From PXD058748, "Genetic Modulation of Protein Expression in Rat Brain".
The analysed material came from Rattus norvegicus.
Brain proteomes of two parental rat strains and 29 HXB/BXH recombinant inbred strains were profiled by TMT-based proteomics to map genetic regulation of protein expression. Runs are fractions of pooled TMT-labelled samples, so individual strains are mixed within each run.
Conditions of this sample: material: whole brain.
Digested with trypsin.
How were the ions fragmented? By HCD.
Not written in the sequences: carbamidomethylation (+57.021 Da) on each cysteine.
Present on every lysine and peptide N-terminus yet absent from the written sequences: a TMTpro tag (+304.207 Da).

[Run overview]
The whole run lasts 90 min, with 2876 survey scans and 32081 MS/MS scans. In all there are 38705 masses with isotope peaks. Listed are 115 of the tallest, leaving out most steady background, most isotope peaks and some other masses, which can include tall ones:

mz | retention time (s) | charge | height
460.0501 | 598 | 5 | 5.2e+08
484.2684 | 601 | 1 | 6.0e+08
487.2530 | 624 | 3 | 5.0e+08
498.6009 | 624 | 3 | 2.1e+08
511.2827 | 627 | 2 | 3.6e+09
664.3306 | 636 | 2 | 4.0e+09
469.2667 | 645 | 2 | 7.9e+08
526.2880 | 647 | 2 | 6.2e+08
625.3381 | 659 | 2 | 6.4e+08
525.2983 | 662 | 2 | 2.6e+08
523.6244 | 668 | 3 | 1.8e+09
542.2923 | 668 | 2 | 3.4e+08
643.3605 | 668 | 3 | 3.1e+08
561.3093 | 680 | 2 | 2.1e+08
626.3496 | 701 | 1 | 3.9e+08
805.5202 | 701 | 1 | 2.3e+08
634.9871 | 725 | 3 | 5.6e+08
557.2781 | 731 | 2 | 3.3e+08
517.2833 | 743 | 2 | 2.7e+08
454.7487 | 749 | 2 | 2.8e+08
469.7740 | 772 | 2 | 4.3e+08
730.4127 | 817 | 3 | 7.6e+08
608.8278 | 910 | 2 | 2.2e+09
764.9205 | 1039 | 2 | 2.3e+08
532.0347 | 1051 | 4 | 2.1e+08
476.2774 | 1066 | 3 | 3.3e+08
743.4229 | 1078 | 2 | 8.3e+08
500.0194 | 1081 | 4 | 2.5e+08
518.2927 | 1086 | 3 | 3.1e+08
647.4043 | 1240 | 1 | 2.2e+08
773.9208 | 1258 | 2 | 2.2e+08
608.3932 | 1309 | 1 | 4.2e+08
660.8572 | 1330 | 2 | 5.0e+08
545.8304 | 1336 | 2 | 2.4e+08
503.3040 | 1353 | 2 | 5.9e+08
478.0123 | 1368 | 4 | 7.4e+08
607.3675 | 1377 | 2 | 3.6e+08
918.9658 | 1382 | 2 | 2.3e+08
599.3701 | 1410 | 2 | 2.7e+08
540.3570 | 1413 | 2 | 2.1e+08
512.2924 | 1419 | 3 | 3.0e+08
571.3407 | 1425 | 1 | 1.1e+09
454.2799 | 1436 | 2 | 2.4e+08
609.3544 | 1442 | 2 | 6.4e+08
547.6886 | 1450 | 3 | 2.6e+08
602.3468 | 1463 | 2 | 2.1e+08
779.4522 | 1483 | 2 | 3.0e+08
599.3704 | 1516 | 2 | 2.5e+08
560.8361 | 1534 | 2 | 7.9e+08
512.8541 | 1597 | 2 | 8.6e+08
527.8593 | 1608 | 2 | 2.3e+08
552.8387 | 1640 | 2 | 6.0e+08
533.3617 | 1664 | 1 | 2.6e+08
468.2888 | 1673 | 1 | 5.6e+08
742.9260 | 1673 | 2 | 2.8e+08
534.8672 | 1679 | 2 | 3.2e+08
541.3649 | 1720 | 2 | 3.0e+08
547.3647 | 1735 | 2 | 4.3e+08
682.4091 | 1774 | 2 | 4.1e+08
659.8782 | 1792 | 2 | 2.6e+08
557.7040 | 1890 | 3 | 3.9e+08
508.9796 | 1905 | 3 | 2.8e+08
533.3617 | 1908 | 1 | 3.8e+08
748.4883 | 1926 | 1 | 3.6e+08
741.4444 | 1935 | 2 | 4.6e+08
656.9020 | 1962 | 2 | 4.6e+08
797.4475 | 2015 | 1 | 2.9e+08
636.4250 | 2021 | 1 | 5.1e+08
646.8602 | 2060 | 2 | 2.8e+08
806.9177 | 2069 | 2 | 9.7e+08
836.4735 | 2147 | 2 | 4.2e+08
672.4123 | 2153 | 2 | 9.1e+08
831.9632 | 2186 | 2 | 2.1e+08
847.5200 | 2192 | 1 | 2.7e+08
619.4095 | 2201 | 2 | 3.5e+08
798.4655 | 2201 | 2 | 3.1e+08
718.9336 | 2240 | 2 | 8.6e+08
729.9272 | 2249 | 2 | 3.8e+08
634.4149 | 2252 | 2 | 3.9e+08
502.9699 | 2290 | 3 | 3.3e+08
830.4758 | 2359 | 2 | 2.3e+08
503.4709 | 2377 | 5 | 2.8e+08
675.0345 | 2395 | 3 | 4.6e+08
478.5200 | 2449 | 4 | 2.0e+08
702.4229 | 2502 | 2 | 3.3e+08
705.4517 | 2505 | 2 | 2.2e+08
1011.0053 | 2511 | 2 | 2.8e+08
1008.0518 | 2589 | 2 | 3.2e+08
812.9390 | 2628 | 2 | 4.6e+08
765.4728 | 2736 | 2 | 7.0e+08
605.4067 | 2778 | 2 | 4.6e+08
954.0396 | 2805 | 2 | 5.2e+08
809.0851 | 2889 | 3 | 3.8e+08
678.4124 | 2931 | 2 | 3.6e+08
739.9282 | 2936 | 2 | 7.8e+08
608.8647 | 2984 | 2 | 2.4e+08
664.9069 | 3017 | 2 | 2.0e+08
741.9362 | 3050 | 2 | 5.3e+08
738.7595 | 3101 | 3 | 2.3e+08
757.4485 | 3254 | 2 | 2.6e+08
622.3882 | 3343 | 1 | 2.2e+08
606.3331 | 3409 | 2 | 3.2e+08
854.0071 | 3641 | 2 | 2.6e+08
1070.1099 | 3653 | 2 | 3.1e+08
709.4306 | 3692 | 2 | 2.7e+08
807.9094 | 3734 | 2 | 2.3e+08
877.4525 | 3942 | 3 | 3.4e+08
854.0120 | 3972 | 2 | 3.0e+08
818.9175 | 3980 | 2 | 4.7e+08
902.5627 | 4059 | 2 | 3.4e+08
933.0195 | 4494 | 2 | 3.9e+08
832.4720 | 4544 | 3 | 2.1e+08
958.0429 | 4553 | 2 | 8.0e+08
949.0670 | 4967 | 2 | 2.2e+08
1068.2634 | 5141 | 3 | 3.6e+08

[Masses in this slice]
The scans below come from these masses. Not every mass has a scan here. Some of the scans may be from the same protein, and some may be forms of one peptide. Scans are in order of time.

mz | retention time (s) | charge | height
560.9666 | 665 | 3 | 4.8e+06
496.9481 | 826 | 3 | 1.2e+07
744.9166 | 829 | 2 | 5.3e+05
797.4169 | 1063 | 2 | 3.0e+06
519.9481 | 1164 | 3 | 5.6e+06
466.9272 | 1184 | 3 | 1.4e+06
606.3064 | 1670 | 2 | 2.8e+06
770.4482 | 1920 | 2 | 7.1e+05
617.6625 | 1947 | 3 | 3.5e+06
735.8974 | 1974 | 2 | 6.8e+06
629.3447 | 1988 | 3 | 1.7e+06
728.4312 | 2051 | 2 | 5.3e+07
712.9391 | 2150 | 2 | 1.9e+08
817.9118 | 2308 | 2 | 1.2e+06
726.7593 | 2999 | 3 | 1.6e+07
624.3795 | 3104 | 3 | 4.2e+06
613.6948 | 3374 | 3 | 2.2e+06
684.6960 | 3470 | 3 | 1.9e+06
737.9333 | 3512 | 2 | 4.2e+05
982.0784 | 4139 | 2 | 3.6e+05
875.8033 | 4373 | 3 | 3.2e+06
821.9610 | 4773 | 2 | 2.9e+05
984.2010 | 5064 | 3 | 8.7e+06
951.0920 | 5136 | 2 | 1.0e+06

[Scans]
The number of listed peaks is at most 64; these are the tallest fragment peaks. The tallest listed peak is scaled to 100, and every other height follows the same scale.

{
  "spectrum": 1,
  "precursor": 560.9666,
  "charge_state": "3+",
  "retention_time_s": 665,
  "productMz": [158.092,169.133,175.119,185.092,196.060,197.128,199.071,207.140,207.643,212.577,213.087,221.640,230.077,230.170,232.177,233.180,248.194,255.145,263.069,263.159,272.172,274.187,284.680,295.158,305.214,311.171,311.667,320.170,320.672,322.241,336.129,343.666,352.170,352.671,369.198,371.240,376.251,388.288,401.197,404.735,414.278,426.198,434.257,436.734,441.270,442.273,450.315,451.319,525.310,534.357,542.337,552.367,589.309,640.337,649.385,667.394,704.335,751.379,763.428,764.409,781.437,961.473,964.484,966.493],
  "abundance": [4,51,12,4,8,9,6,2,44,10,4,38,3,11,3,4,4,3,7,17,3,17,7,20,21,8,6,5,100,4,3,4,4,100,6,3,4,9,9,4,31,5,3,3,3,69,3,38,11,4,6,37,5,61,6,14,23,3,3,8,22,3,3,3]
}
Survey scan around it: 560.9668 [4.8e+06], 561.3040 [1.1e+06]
Rank 1: HM(ox)DPVNDTK - confident, 99%
From: Rho GTPase-activating protein 39 (Arhgap39, A6HSD4)
Assigned peaks:
internal-PV-CO	169.133
internal-DP-CO	185.092
internal-PV	197.128
internal-DP	213.087
b_1(2+)	221.640
internal-ND	230.077
internal-M(ox)D	263.069
b_2(2+)	295.158
intact tag	305.214
internal-PVN	311.171
b_3-H2O(2+)	343.666
b_3(2+)	352.671
b_4(2+)	401.197
a_1	414.278
internal-DPVN	426.198
b_1	442.273
y_1	451.319
b_2-CH4SO	525.310
y_2-H2O	534.357
y_2	552.367
b_2	589.309
b_3-CH4SO	640.337
y_3-H2O	649.385
y_3	667.394
b_3	704.335
y_4-H2O	763.428
y_4-NH3	764.409
y_4	781.437

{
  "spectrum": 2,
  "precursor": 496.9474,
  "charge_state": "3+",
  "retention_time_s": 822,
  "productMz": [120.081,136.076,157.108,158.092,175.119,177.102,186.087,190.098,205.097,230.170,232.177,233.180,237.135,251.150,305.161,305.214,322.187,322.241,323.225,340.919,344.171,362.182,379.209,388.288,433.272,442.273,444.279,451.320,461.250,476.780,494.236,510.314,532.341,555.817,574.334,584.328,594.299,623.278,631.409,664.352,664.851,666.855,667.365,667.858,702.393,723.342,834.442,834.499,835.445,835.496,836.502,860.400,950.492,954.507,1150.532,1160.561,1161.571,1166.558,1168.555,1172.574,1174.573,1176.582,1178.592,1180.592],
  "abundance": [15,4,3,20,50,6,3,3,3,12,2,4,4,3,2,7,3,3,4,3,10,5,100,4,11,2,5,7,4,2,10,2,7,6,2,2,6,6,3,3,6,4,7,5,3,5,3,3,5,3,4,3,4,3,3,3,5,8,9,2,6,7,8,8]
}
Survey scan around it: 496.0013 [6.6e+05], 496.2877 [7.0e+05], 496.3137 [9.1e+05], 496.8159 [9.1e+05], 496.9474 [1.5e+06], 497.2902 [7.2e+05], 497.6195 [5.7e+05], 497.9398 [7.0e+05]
Rank 1: KEEDGFR - confident, 98%
From: Protein CUSTOS (Custos, Q5I034)
Assigned peaks:
immonium F	120.081
y_1-H2O	157.108
y_1-NH3	158.092
y_1	175.119
internal-GF-CO	177.102
internal-GF	205.097
y_2-NH3	305.161
intact tag	305.214
y_2	322.187
y_3-NH3	362.182
y_3	379.209
y_4	494.236
b_4(2+)	555.817
b_5(2+)	584.328
y_5	623.278

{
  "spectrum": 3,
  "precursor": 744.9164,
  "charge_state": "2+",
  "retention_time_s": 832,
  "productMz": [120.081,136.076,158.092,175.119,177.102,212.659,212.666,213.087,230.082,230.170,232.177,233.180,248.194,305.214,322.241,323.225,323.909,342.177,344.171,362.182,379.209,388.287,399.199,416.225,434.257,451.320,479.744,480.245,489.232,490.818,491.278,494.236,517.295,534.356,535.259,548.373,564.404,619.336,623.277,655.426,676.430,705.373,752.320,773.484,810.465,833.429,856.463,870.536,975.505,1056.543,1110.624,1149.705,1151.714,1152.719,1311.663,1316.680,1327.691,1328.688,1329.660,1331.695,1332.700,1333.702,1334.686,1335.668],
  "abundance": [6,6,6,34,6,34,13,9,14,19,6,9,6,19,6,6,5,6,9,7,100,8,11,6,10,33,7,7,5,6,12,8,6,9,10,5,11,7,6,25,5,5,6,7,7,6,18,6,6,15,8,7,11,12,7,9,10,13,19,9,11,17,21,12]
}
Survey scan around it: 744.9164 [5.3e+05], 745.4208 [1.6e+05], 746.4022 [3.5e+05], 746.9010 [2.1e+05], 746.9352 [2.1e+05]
The same neutral mass as scan 2, in a different charge state and at about the same time. Shared peaks include scan 2's y_1, y_3, y_4 and y_5.
Rank 1: KEEDGFR - confident, 98%
From: Protein CUSTOS (Custos, Q5I034)
Assigned peaks:
immonium F	120.081
y_1-NH3	158.092
y_1	175.119
intact tag	305.214
y_3-NH3	362.182
y_3	379.209
y_4	494.236
y_5	623.277
y_6	752.320
b_4	1110.624

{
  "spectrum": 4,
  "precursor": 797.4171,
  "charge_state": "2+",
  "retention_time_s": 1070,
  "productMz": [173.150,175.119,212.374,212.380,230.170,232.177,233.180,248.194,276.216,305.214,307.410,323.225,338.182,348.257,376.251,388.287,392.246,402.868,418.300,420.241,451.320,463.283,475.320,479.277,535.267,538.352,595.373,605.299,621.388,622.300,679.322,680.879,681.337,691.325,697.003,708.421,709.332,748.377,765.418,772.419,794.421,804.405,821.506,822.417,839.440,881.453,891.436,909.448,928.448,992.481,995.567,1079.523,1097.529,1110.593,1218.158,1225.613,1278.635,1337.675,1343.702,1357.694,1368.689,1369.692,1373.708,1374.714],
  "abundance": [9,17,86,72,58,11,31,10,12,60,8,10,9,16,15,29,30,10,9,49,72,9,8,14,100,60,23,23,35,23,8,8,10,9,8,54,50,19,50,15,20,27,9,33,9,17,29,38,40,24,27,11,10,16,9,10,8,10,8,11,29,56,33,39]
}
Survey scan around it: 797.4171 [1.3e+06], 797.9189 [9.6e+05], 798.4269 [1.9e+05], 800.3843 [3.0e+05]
Rank 1: DDSSLSM(ox)SK - confident, 99%
From: Oxysterol-binding protein (Osbpl8, A0A0G2JXN8)
Assigned peaks:
intact tag	305.214
a_1	392.246
b_1	420.241
y_1	451.320
b_2	535.267
y_2	538.352
y_3-CH4SO	621.388
b_3	622.300
a_4	681.337
b_4-H2O	691.325
y_4-CH4SO	708.421
b_4	709.332
prec-CH4SO(2+)	765.418
y_4	772.419
a_5	794.421
b_5-H2O	804.405
y_5-CH4SO	821.506
b_5	822.417
a_6	881.453
b_6-H2O	891.436
b_6	909.448
b_7-CH4SO	992.481
y_7-CH4SO	995.567
b_8-CH4SO	1079.523
y_8-CH4SO	1110.593

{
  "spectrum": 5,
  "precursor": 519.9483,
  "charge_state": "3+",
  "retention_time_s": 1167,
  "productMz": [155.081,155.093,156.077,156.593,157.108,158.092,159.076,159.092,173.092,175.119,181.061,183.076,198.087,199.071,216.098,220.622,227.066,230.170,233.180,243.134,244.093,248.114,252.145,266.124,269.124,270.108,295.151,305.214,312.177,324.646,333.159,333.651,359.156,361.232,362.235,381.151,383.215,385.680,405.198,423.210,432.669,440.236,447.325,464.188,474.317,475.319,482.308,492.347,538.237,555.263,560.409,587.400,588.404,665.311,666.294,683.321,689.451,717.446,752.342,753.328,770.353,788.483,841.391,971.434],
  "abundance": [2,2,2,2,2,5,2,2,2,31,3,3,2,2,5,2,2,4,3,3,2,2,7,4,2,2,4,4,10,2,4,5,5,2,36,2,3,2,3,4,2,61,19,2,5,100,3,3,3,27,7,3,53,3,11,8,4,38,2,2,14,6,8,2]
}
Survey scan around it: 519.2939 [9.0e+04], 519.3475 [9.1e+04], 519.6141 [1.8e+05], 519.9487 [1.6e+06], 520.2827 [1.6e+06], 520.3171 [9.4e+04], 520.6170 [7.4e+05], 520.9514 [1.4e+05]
Rank 1: GLLEASQDGAHR - confident, 99%
From: Hedgehog acyltransferase-like (Hhatl, D4A9P9)
Assigned peaks:
y_2(2+)	156.593
y_1-H2O	157.108
y_1-NH3	158.092
internal-AS	159.076
y_1	175.119
internal-SQ-H2O	198.087
internal-SQ	216.098
y_4(2+)	220.622
internal-LE	243.134
internal-QD	244.093
internal-GAH	266.124
y_2-NH3	295.151
intact tag	305.214
y_2	312.177
y_6-H2O(2+)	333.159
y_6-NH3(2+)	333.651
b_1	362.235
internal-DGAH	381.151
y_3	383.215
y_7(2+)	385.680
y_4-NH3	423.210
y_4	440.236
a_2	447.325
b_2	475.319
y_5-NH3	538.237
y_5	555.263
a_3	560.409
b_3	588.404
y_6-H2O	665.311
y_6-NH3	666.294
y_6	683.321
a_4	689.451
b_4	717.446
y_7-H2O	752.342
y_7-NH3	753.328
y_7	770.353
b_5	788.483
y_8	841.391

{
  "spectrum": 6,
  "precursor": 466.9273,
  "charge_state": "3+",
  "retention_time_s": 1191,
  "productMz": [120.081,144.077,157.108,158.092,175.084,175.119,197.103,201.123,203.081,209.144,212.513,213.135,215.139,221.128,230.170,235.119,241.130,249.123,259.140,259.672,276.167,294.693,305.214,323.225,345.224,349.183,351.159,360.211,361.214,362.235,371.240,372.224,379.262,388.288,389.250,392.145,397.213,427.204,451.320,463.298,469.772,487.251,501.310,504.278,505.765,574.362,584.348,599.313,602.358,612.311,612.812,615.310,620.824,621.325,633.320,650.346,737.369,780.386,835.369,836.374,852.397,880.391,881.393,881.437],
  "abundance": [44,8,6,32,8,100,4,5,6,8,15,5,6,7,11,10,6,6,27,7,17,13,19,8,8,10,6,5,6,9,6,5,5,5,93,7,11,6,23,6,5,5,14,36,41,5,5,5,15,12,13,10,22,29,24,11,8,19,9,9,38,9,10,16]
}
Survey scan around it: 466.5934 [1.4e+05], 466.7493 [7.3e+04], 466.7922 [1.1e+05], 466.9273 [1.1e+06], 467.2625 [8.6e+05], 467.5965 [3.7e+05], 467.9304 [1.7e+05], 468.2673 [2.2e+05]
Rank 1: GRTFEDITR - confident, 99%
From: Solute carrier family 2, facilitated glucose transporter member 3 (Slc2a3, Q07647)
Assigned peaks:
immonium F	120.081
y_1-H2O	157.108
y_1-NH3	158.092
y_1	175.119
internal-IT	215.139
internal-TF-CO	221.128
internal-TF	249.123
y_2-NH3	259.140
b_2(2+)	259.672
y_2	276.167
intact tag	305.214
b_1	362.235
y_3-H2O	371.240
y_3-NH3	372.224
y_3	389.250
internal-FED	392.145
y_4-NH3	487.251
b_2-NH3	501.310
y_4	504.278
b_6(2+)	505.765
b_3-NH3	602.358
y_5-H2O	615.310
y_5	633.320
y_6	780.386
y_7	881.437

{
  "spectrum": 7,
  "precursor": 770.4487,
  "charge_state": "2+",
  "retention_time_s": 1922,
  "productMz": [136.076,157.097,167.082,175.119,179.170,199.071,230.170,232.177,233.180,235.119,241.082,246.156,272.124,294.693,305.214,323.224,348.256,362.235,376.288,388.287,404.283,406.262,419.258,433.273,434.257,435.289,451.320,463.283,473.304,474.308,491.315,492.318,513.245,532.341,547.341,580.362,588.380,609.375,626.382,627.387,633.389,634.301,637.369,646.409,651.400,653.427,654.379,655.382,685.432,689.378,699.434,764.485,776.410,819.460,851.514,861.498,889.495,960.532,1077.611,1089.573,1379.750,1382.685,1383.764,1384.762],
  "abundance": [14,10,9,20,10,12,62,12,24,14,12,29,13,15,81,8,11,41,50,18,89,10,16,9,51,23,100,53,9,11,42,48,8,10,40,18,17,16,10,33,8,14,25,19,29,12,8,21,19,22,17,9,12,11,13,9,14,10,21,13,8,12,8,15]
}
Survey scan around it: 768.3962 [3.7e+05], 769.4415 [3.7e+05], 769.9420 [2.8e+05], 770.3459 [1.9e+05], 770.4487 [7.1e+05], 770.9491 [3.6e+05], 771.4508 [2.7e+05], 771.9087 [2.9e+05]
Rank 1: GTPESLAEK - confident, 99%
From: Transcription factor SOX-5 (Sox5, F1M8W4) (or a close relative)
Assigned peaks:
intact tag	305.214
b_1	362.235
a_2	435.289
y_1	451.320
b_2	463.283
a_3	532.341
y_2	580.362
y_3-H2O	633.389
y_3	651.400
b_4	689.378
y_4	764.485
b_5	776.410
y_5	851.514
a_6	861.498
b_6	889.495
b_7	960.532
y_7	1077.611
b_8	1089.573

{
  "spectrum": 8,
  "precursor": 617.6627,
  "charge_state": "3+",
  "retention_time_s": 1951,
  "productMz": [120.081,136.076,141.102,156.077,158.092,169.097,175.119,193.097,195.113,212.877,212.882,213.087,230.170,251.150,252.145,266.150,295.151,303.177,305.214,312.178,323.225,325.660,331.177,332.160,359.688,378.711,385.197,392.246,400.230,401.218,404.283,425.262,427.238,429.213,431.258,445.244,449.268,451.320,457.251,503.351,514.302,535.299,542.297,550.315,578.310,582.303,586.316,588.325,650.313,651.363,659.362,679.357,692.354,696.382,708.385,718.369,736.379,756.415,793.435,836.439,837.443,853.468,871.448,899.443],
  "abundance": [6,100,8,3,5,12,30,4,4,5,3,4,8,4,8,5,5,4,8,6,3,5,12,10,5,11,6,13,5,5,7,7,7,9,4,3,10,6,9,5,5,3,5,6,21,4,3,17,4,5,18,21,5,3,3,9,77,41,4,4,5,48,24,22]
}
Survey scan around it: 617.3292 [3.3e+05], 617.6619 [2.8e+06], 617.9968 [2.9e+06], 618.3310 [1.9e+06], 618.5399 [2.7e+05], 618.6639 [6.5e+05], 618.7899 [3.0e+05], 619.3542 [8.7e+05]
Rank 1: SGETGYVPPAYLHR - confident, 99%
From: NCK interacting protein with SH3 domain (Nckipsd, D3ZWX4)
Assigned peaks:
immonium Y	136.076
internal-PA-CO	141.102
y_1-NH3	158.092
internal-PA	169.097
y_1	175.119
internal-PP	195.113
internal-LH	251.150
internal-PPA	266.150
y_2-NH3	295.151
intact tag	305.214
y_2	312.178
internal-PAY	332.160
y_6(2+)	378.711
b_1	392.246
y_3	425.262
y_7(2+)	427.238
internal-PPAY	429.213
b_2-H2O	431.258
internal-PAYL	445.244
b_2	449.268
internal-PPAYL	542.297
a_3	550.315
b_3	578.310
internal-PAYLH	582.303
y_4	588.325
a_4	651.363
y_5	659.362
b_4	679.357
a_5	708.385
b_5-H2O	718.369
b_5	736.379
y_6	756.415
y_7-NH3	836.439
y_7-NH3+i	837.443
y_7	853.468
a_6	871.448
b_6	899.443

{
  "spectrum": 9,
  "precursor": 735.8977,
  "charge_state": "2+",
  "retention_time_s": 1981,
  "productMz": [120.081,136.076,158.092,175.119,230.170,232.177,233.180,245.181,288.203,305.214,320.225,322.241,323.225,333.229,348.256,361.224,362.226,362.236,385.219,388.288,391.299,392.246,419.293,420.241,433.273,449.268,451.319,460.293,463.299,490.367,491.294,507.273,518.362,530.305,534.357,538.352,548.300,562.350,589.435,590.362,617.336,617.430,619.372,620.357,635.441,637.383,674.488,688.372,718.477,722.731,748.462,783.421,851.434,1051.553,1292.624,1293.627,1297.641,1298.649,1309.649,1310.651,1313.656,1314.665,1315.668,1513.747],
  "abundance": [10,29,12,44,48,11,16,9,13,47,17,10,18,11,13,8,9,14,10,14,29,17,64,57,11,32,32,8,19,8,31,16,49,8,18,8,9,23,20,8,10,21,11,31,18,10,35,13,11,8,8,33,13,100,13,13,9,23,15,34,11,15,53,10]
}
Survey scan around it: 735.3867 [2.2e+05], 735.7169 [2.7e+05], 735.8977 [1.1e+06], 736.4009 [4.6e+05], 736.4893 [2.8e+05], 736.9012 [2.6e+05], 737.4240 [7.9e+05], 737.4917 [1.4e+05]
Rank 1: DSLYASGANLR - confident, 99%
From: Adhesion G protein-coupled receptor L1 (Adgrl1, O88917)
Assigned peaks:
immonium Y	136.076
y_1-NH3	158.092
y_1	175.119
y_2	288.203
intact tag	305.214
y_3-NH3	385.219
a_1	392.246
b_1	420.241
b_2	507.273
y_5	530.305
y_6	617.336
b_3	620.357
y_7	688.372
b_4	783.421
y_8	851.434
y_10	1051.553

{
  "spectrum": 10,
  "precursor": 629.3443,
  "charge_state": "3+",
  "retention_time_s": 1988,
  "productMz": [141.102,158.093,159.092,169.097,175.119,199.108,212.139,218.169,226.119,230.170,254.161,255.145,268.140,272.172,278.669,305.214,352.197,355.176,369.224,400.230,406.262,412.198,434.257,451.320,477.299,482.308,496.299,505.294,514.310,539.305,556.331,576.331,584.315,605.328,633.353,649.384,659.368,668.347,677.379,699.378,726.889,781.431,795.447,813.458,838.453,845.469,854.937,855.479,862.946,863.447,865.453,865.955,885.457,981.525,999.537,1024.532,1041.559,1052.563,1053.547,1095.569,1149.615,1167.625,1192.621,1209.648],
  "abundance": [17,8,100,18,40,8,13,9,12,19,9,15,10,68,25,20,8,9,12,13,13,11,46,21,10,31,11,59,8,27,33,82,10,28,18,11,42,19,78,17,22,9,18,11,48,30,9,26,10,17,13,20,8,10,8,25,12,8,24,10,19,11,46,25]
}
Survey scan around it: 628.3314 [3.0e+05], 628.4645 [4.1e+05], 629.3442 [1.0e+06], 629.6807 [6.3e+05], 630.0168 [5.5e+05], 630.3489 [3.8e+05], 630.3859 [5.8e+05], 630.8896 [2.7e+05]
Rank 1: EAATPAWGLEQRPR - confident, 99%
From: Protein CUSTOS (Custos, Q5I034)
Assigned peaks:
internal-PA-CO	141.102
y_1-NH3	158.093
immonium W	159.092
internal-PA	169.097
y_1	175.119
internal-TP	199.108
y_2-H2O	254.161
y_2-NH3	255.145
y_2	272.172
y_4(2+)	278.669
intact tag	305.214
internal-PAW	355.176
a_1	406.262
internal-PAWG	412.198
b_1	434.257
a_2	477.299
b_2	505.294
y_4-NH3	539.305
y_4	556.331
b_3	576.331
y_10(2+)	605.328
a_4	649.384
b_4-H2O	659.368
y_5-NH3	668.347
b_4	677.379
y_13(2+)	726.889
y_6-NH3	781.431
y_7-NH3	838.453
b_6	845.469
y_7	855.479
y_8-NH3	1024.532
y_8	1041.559
y_9-NH3	1095.569
y_10-NH3	1192.621
y_10	1209.648

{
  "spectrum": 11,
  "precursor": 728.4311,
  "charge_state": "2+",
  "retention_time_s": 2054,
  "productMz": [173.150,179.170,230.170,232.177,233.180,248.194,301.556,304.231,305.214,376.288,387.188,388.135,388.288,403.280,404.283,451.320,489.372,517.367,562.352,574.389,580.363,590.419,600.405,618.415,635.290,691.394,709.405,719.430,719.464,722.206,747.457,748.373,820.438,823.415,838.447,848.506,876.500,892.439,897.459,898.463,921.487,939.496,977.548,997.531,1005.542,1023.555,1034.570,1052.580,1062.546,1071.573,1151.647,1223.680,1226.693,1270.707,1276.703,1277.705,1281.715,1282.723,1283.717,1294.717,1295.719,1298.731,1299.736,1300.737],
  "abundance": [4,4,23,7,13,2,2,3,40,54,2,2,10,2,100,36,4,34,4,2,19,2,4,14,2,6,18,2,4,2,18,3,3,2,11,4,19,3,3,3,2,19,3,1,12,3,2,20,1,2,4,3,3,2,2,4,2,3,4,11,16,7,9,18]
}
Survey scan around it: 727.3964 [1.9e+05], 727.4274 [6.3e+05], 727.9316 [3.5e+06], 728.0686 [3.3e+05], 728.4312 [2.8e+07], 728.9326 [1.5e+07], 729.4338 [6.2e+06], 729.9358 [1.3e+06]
Rank 1: VLTEEEK - probable, 85%; or VITEEEK - unlikely, 10%
The sequence fits with Ile and with Leu.
From: Secretogranin-1 (Chgb, O35314) (or a close relative)
Assigned peaks for the first candidate:
intact tag	305.214
a_1	376.288
internal-EEE	388.135
b_1	404.283
y_1	451.320
a_2	489.372
b_2	517.367
y_2-H2O	562.352
y_2	580.363
a_3	590.419
b_3-H2O	600.405
b_3	618.415
y_3-H2O	691.394
y_3	709.405
prec-H2O(2+)	719.430
a_4	719.464
b_4	747.457
y_4-H2O	820.438
y_4	838.447
a_5	848.506
b_5	876.500
y_5-H2O	921.487
y_5	939.496
a_6	977.548
b_6	1005.542
y_6-H2O	1034.570
y_6	1052.580

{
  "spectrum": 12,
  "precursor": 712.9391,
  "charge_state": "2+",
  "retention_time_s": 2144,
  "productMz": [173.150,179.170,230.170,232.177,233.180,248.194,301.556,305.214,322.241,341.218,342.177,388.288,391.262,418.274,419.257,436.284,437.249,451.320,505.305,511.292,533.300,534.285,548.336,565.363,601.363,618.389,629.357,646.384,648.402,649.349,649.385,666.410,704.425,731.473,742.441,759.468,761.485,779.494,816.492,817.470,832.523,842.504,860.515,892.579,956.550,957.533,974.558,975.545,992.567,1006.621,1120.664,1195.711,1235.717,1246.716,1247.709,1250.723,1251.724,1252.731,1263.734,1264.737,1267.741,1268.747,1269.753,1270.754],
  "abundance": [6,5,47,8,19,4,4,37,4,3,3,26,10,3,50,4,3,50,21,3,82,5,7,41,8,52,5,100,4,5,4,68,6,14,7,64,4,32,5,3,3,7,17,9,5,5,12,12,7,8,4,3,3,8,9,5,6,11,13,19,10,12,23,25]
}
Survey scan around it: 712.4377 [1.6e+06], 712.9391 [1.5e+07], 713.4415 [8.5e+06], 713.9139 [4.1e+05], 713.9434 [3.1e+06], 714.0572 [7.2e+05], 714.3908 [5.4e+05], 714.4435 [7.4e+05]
Rank 1: NNLLTNK - confident, 99%
From: Guanine deaminase (Gda, Q9WTT6)
Assigned peaks:
intact tag	305.214
internal-NLL	341.218
a_1	391.262
b_1	419.257
y_1	451.320
a_2	505.305
b_2	533.300
y_2-NH3	548.336
y_2	565.363
a_3	618.389
b_3-NH3	629.357
b_3	646.384
y_3-H2O	648.402
y_3-NH3	649.385
y_3	666.410
prec-NH3(2+)	704.425
a_4	731.473
b_4-NH3	742.441
b_4	759.468
y_4-H2O	761.485
y_4	779.494
a_5	832.523
b_5-H2O	842.504
b_5	860.515
y_5	892.579
b_6-H2O	956.550
b_6-NH3	957.533
b_6	974.558
y_6	1006.621

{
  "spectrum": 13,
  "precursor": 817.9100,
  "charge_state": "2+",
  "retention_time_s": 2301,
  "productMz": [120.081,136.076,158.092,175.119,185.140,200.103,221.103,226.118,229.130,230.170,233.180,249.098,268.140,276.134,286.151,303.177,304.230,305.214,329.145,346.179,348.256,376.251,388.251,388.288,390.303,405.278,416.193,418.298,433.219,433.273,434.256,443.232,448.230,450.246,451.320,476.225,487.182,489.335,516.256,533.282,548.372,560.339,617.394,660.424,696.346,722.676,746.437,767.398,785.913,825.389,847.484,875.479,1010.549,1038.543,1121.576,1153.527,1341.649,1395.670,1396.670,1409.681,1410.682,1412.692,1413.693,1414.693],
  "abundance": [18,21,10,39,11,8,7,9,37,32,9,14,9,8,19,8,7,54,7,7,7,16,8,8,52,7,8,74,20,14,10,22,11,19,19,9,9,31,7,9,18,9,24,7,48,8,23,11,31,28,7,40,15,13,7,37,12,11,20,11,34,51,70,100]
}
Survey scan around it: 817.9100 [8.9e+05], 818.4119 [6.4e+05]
Rank 1: IAQEEYM(ox)FQR - confident, 99%
From: Connector enhancer of kinase suppressor of ras 2 (Cnksr2, Q9Z1T4)
Assigned peaks:
immonium F	120.081
immonium Y	136.076
y_1-NH3	158.092
y_1	175.119
y_2-NH3	286.151
y_2	303.177
intact tag	305.214
internal-AQE	329.145
a_1	390.303
b_1	418.298
y_3-NH3	433.219
y_3	450.246
b_2	489.335
y_4-CH4SO	533.282
b_3	617.394
y_5-CH4SO	696.346
b_4	746.437
prec-CH4SO(2+)	785.913
y_6-CH4SO	825.389
a_5	847.484
b_5	875.479
a_6	1010.549
b_6	1038.543
b_7-CH4SO	1121.576
y_9-CH4SO	1153.527

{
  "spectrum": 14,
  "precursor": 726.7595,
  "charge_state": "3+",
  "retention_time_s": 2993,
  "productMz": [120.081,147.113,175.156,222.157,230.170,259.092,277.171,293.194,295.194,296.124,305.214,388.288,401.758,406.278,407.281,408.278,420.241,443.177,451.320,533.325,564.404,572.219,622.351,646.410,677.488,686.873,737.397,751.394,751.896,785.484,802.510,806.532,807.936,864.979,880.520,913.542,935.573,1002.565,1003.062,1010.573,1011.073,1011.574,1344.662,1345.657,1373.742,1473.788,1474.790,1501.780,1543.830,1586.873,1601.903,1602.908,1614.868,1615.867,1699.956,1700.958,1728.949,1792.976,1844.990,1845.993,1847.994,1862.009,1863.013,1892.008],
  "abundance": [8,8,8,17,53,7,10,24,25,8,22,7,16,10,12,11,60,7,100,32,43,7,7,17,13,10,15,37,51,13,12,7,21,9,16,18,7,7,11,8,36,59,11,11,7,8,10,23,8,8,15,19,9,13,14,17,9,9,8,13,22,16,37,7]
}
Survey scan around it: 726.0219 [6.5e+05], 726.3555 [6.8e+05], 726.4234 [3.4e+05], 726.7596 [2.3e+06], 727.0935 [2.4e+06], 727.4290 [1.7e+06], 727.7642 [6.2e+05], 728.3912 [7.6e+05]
Rank 1: DIIRQPSEEEIIK - confident, 99%
From: Astrocytic phosphoprotein PEA-15 (Pea15, Q5U318)
Assigned peaks:
intact tag	305.214
b_4(2+)	401.758
b_1	420.241
internal-PSEE	443.177
y_1	451.320
b_2	533.325
y_2	564.404
internal-PSEEE	572.219
b_8(2+)	622.351
b_3	646.410
y_3	677.488
b_9(2+)	686.873
b_10(2+)	751.394
b_10(2+)+i	751.896
b_4-NH3	785.484
b_4	802.510
y_4	806.532
b_11(2+)	807.936
b_5-NH3	913.542
y_5	935.573
a_10	1473.788
a_10+i	1474.790
b_10	1501.780
a_11	1586.873
b_11	1614.868
b_11+i	1615.867

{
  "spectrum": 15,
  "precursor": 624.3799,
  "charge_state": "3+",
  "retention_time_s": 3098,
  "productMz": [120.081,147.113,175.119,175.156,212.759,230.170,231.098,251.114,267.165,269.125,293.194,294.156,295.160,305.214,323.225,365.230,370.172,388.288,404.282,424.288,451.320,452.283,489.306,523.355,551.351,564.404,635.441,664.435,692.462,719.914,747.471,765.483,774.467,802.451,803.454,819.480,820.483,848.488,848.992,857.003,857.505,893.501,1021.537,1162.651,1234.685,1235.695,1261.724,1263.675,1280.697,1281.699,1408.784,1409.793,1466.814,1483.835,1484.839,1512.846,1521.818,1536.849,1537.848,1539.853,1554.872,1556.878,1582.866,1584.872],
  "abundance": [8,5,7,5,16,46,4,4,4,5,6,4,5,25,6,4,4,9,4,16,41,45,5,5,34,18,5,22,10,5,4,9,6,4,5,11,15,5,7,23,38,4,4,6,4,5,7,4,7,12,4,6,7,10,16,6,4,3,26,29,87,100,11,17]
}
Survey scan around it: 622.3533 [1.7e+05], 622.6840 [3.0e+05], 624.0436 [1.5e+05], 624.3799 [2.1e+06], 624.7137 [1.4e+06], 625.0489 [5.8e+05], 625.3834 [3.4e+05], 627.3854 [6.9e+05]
Rank 1: FVLTEREGALK - confident, 99%
From: ArfGAP with dual PH domains 1 (Adap1, A0A8I5ZRW6)
Assigned peaks:
immonium F	120.081
intact tag	305.214
a_1	424.288
y_1	451.320
b_1	452.283
y_6(2+)	489.306
a_2	523.355
b_2	551.351
y_2	564.404
y_3	635.441
b_3	664.435
y_4	692.462
b_4-H2O	747.471
b_4	765.483
b_7-NH3	1162.651

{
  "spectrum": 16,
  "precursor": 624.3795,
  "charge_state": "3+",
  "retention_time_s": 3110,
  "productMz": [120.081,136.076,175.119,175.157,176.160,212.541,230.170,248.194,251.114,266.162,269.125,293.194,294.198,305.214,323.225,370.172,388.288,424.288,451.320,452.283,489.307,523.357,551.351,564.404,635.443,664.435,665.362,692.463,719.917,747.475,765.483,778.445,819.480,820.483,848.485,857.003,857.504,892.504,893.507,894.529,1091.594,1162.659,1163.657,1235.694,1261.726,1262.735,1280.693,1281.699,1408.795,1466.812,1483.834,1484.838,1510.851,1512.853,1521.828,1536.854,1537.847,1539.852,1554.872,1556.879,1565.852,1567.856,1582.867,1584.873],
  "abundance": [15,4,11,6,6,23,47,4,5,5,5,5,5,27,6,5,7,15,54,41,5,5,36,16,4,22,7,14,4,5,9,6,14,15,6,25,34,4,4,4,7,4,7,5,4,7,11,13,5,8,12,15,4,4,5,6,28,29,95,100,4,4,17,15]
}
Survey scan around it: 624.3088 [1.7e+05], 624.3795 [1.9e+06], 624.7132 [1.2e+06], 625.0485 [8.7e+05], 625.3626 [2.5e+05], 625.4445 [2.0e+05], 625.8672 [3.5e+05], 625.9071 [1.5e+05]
The same precursor as scan 15 and at about the same time. Recurring here: that scan's b_2, b_3, b_4, y_1, y_2, y_3, y_4 and y_6(2+).
Rank 1: FVLTEREGALK - confident, 99%
From: ArfGAP with dual PH domains 1 (Adap1, A0A8I5ZRW6)
Assigned peaks:
immonium F	120.081
intact tag	305.214
a_1	424.288
y_1	451.320
b_1	452.283
y_6(2+)	489.307
a_2	523.357
b_2	551.351
y_2	564.404
y_3	635.443
b_3	664.435
y_4	692.463
b_4-H2O	747.475
b_4	765.483
b_5	894.529

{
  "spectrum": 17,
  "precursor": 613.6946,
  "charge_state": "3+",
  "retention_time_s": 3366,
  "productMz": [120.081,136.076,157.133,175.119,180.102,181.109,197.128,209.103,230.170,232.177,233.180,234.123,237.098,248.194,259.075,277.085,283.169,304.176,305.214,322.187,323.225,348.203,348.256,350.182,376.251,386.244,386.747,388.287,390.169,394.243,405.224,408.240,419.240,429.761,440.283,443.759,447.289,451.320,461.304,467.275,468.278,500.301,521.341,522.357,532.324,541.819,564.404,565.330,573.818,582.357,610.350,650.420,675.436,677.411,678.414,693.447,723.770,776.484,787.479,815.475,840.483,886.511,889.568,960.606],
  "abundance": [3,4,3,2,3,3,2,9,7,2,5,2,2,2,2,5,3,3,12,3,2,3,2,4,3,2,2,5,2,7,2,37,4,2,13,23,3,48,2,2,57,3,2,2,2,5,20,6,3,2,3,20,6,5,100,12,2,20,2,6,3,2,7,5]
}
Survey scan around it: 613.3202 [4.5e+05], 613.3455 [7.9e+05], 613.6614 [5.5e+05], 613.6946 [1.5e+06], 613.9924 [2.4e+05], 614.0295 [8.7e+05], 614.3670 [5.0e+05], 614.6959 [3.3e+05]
Rank 1: YPLHAIM(ox)EIK - confident, 99%
From: Wolframin ER transmembrane glycoprotein (Wfs1, E9PT53)
Assigned peaks:
immonium Y	136.076
internal-HA-CO	181.109
internal-HA	209.103
internal-M(ox)E-H2O	259.075
internal-M(ox)E	277.085
intact tag	305.214
internal-LHA	322.187
internal-PLH	348.203
internal-IM(ox)E	390.169
b_4(2+)	408.240
internal-PLHA	419.240
a_1	440.283
b_5(2+)	443.759
y_1	451.320
b_1	468.278
b_6(2+)	500.301
internal-PLHAI	532.324
y_2	564.404
b_2	565.330
b_7(2+)	573.818
a_3	650.420
y_3-H2O	675.436
b_3	678.414
y_3	693.447
y_4-CH4SO	776.484
a_4	787.479
b_4	815.475
y_4	840.483
b_5	886.511
y_5-CH4SO	889.568
y_6-CH4SO	960.606

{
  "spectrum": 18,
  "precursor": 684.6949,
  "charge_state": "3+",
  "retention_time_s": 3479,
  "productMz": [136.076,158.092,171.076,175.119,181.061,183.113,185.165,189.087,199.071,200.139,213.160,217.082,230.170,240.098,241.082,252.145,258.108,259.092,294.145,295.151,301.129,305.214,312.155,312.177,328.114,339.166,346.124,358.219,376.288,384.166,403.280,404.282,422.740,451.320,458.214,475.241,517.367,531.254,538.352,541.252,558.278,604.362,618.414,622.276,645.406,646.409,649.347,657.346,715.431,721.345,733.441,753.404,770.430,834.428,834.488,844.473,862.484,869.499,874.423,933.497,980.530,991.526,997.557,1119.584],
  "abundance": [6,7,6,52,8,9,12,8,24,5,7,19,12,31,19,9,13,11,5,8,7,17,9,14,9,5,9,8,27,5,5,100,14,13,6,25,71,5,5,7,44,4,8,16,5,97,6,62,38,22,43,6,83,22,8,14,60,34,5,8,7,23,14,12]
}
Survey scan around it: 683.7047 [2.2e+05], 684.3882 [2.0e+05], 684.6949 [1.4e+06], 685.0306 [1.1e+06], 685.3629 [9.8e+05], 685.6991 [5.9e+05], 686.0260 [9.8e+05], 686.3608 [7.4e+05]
Rank 1: VLESEEQVLVM(ox)YHR - confident, 99%
From: Cullin 2 (Cul2, D4A0H4)
Assigned peaks:
immonium Y	136.076
y_1-NH3	158.092
y_1	175.119
internal-VL-CO	185.165
internal-ES-CO	189.087
internal-ES-H2O	199.071
internal-VL	213.160
internal-ES	217.082
internal-EQ-H2O	240.098
internal-EE-H2O	241.082
internal-EQ	258.108
internal-EE	259.092
y_2-NH3	295.151
internal-YH	301.129
intact tag	305.214
y_2	312.177
internal-ESE-H2O	328.114
internal-ESE	346.124
a_1	376.288
b_1	404.282
y_3-NH3	458.214
y_3	475.241
b_2	517.367
y_4-CH4SO	558.278
a_3	618.414
y_4	622.276
b_3	646.409
y_5-CH4SO	657.346
b_4-H2O	715.431
y_5	721.345
b_4	733.441
y_6-CH4SO	770.430
y_6	834.428
a_5	834.488
b_5-H2O	844.473
b_5	862.484
y_7-CH4SO	869.499
y_7	933.497
b_6	991.526
y_8-CH4SO	997.557
b_7	1119.584

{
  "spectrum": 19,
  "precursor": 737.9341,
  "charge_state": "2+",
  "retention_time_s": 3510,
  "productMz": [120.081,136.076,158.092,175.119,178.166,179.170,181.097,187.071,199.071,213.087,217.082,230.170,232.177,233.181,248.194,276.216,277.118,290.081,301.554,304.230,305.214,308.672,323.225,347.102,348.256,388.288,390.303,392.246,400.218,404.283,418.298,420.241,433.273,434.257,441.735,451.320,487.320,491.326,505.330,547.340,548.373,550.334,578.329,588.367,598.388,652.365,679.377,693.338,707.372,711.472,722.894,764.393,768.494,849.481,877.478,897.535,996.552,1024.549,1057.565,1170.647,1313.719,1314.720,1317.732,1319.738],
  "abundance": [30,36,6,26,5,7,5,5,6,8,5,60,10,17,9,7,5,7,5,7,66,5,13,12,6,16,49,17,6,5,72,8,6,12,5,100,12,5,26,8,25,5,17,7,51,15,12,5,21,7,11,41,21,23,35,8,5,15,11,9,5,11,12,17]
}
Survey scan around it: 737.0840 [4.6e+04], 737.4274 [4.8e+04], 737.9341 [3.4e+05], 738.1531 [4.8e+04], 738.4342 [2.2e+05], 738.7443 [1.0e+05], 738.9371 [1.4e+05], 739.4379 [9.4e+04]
Rank 1: LCEGIFK - confident, 99%
From: Chaperone Ric-8B (Ric8b, Q80ZG0)
Assigned peaks:
immonium F	120.081
internal-EG	187.071
internal-CE	290.081
intact tag	305.214
internal-CEG	347.102
a_1	390.303
b_1	418.298
y_1	451.320
a_2	550.334
b_2	578.329
y_2	598.388
a_3	679.377
b_3	707.372
y_3	711.472
b_4	764.393
y_4	768.494
a_5	849.481
b_5	877.478
y_5	897.535
a_6	996.552
b_6	1024.549
y_6	1057.565

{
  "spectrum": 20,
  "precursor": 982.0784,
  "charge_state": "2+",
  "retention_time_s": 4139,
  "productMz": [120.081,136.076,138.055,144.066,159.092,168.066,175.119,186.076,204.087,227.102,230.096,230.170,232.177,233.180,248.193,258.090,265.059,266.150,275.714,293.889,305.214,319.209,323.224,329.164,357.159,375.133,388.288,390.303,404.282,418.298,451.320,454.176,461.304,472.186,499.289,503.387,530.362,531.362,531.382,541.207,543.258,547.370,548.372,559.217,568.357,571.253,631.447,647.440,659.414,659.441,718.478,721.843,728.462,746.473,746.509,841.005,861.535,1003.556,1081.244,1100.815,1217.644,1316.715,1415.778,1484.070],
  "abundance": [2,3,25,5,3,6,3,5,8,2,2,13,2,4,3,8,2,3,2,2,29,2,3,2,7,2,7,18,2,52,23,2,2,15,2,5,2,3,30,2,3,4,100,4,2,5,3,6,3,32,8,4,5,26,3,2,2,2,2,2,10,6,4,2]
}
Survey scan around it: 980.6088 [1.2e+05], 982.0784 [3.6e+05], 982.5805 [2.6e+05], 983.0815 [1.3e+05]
Rank 1: LLQSPCVDVVPK - confident, 99%
From: Sodium-coupled neutral amino acid transporter 7 (Slc38a7, Q6JWR2)
Assigned peaks:
internal-PC-CO	230.096
internal-PC	258.090
intact tag	305.214
internal-PCV	357.159
internal-CVD	375.133
a_1	390.303
b_1	418.298
y_1	451.320
internal-PCVD	472.186
a_2	503.387
y_2-H2O	530.362
b_2	531.382
y_2	548.372
internal-PCVDV	571.253
a_3	631.447
y_3	647.440
b_3	659.441
a_4	718.478
b_4-H2O	728.462
b_4	746.473
y_4	746.509
y_5	861.535
b_6	1003.556
b_8	1217.644
b_9	1316.715
b_10	1415.778

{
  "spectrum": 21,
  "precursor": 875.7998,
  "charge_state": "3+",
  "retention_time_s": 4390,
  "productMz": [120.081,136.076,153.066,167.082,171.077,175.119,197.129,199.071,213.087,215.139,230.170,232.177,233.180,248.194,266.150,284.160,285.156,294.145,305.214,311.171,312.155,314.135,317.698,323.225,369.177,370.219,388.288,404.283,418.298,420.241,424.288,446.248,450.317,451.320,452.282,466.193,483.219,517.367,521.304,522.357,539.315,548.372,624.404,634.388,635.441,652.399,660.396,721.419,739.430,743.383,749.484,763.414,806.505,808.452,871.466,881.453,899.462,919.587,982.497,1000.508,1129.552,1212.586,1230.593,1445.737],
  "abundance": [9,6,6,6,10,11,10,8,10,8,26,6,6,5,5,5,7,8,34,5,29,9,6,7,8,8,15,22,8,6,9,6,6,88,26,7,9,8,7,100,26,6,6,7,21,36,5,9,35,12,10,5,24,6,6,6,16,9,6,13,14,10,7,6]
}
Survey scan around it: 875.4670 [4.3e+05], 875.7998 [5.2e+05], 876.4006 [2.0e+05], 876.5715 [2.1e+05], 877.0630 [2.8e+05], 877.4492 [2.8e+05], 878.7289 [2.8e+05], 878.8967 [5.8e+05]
Rank 1: FSLSCTETLM(ox)SELGNIAK - confident, 99%
From: Guanine deaminase (Gda, Q9WTT6)
Assigned peaks:
immonium F	120.081
internal-TL-H2O	197.129
internal-TL	215.139
internal-LGN	285.156
intact tag	305.214
a_1	424.288
y_1	451.320
b_1	452.282
b_2-H2O	521.304
y_2	522.357
b_2	539.315
a_3	624.404
b_3-H2O	634.388
y_3	635.441
b_3	652.399
b_4-H2O	721.419
b_4	739.430
y_4	749.484
y_5	806.505
a_5	871.466
b_5-H2O	881.453
b_5	899.462
y_6	919.587
b_6-H2O	982.497
b_6	1000.508
b_7	1129.552
b_8-H2O	1212.586
b_8	1230.593

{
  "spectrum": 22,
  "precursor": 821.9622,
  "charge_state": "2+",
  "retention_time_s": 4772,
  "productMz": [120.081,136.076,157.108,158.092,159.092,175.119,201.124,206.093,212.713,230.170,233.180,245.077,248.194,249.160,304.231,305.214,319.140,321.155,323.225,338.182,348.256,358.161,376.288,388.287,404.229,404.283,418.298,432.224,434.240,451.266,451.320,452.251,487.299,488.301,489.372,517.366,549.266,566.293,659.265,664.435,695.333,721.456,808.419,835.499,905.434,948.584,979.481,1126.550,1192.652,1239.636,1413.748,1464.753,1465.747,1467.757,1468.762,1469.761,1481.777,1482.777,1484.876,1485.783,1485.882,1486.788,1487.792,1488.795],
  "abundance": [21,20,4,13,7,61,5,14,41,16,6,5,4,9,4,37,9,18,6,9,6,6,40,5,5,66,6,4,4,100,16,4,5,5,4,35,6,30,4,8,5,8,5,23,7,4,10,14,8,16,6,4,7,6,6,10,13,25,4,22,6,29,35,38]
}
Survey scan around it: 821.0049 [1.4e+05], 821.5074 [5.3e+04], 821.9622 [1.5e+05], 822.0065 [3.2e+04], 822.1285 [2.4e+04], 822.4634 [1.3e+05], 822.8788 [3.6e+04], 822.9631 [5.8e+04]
Rank 1: VIFGNIEDIYR - confident, 99%
From: Rho guanine nucleotide exchange factor 9 (Arhgef9, Q9QX73)
Assigned peaks:
immonium F	120.081
immonium Y	136.076
y_1-H2O	157.108
y_1-NH3	158.092
y_1	175.119
internal-ED	245.077
intact tag	305.214
internal-FGN	319.140
y_2-NH3	321.155
y_2	338.182
internal-IED	358.161
a_1	376.288
b_1	404.283
internal-IFGN	432.224
y_3-NH3	434.240
y_3	451.266
a_2	489.372
b_2	517.366
y_4-NH3	549.266
y_4	566.293
b_3	664.435
y_5	695.333
b_4	721.456
y_6	808.419
b_5	835.499
y_7-NH3	905.434
b_6	948.584
y_8	979.481
y_9	1126.550
b_8	1192.652
y_10	1239.636

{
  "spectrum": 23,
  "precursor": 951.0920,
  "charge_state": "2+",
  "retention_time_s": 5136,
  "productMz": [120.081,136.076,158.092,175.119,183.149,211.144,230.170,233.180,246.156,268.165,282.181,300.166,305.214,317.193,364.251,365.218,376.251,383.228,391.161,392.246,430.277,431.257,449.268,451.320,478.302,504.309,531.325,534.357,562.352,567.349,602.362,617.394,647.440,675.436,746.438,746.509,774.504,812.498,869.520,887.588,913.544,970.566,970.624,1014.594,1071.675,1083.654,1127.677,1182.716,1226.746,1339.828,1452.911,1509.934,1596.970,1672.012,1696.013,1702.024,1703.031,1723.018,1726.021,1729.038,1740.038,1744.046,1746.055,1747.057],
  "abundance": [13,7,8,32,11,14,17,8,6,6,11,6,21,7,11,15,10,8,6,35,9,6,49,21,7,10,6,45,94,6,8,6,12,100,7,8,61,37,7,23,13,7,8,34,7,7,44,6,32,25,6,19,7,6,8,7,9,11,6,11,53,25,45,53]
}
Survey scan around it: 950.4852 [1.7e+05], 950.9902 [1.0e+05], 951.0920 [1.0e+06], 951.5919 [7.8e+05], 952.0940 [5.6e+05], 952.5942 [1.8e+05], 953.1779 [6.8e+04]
Rank 1: SGLLVLTTPLATLAAR - confident, 99%
From: Bifunctional coenzyme A synthase (Coasy, Q5XIA5)
Assigned peaks:
y_1-NH3	158.092
y_1	175.119
internal-PL-CO	183.149
internal-PL	211.144
y_2	246.156
internal-PLA	282.181
y_3-NH3	300.166
intact tag	305.214
y_3	317.193
a_1	364.251
internal-TPLA	383.228
b_1	392.246
y_4	430.277
b_2-H2O	431.257
b_2	449.268
y_5	531.325
a_3	534.357
b_3	562.352
internal-PLATLA	567.349
y_6	602.362
a_4	647.440
b_4	675.436
a_5	746.509
b_5	774.504
y_8	812.498
b_6	887.588
y_9	913.544
b_7-H2O	970.624
y_10	1014.594
b_8-H2O	1071.675
y_11	1127.677
y_12	1226.746
y_13	1339.828
y_14	1452.911
y_15	1509.934

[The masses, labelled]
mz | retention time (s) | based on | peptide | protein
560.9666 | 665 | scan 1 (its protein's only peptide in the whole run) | HM(ox)DPVNDTK | Arhgap39 (rests on one peptide)
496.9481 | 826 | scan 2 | KEEDGFR | Custos
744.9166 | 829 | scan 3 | KEEDGFR | Custos
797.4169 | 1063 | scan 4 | DDSSLSM(ox)SK | Osbpl8
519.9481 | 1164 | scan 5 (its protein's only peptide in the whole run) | GLLEASQDGAHR | Hhatl (rests on one peptide)
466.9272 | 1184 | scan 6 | GRTFEDITR | Slc2a3
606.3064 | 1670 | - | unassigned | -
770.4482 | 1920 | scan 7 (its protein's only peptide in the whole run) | GTPESLAEK | Sox5 (or a close relative) (rests on one peptide)
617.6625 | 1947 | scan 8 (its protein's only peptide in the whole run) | SGETGYVPPAYLHR | Nckipsd (rests on one peptide)
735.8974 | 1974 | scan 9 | DSLYASGANLR | Adgrl1
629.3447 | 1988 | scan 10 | EAATPAWGLEQRPR | Custos
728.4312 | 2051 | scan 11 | VLTEEEK | Chgb (or a close relative)
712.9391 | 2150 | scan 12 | NNLLTNK | Gda
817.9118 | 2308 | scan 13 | IAQEEYM(ox)FQR | Cnksr2
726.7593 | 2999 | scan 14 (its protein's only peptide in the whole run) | DIIRQPSEEEIIK | Pea15 (rests on one peptide)
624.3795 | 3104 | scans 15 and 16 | FVLTEREGALK | Adap1
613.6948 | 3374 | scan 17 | YPLHAIM(ox)EIK | Wfs1
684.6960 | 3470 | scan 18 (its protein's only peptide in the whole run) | VLESEEQVLVM(ox)YHR | Cul2 (rests on one peptide)
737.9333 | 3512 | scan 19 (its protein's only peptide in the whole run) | LCEGIFK | Ric8b (rests on one peptide)
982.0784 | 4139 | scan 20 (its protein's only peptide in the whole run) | LLQSPCVDVVPK | Slc38a7 (rests on one peptide)
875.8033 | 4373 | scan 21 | FSLSCTETLM(ox)SELGNIAK | Gda
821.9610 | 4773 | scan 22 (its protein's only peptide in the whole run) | VIFGNIEDIYR | Arhgef9 (rests on one peptide)
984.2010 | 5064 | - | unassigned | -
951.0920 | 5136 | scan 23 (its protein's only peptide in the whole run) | SGLLVLTTPLATLAAR | Coasy (rests on one peptide)

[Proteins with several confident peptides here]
- Scans 2, 3 and 10: 2 peptides of Protein CUSTOS (Custos, Q5I034). These scans cover residues 29-42 and 137-143 of its 277 residues.
- Scans 12 and 21: 2 peptides of Guanine deaminase (Gda, Q9WTT6). These scans cover residues 214-231 and 268-274 of its 454 residues.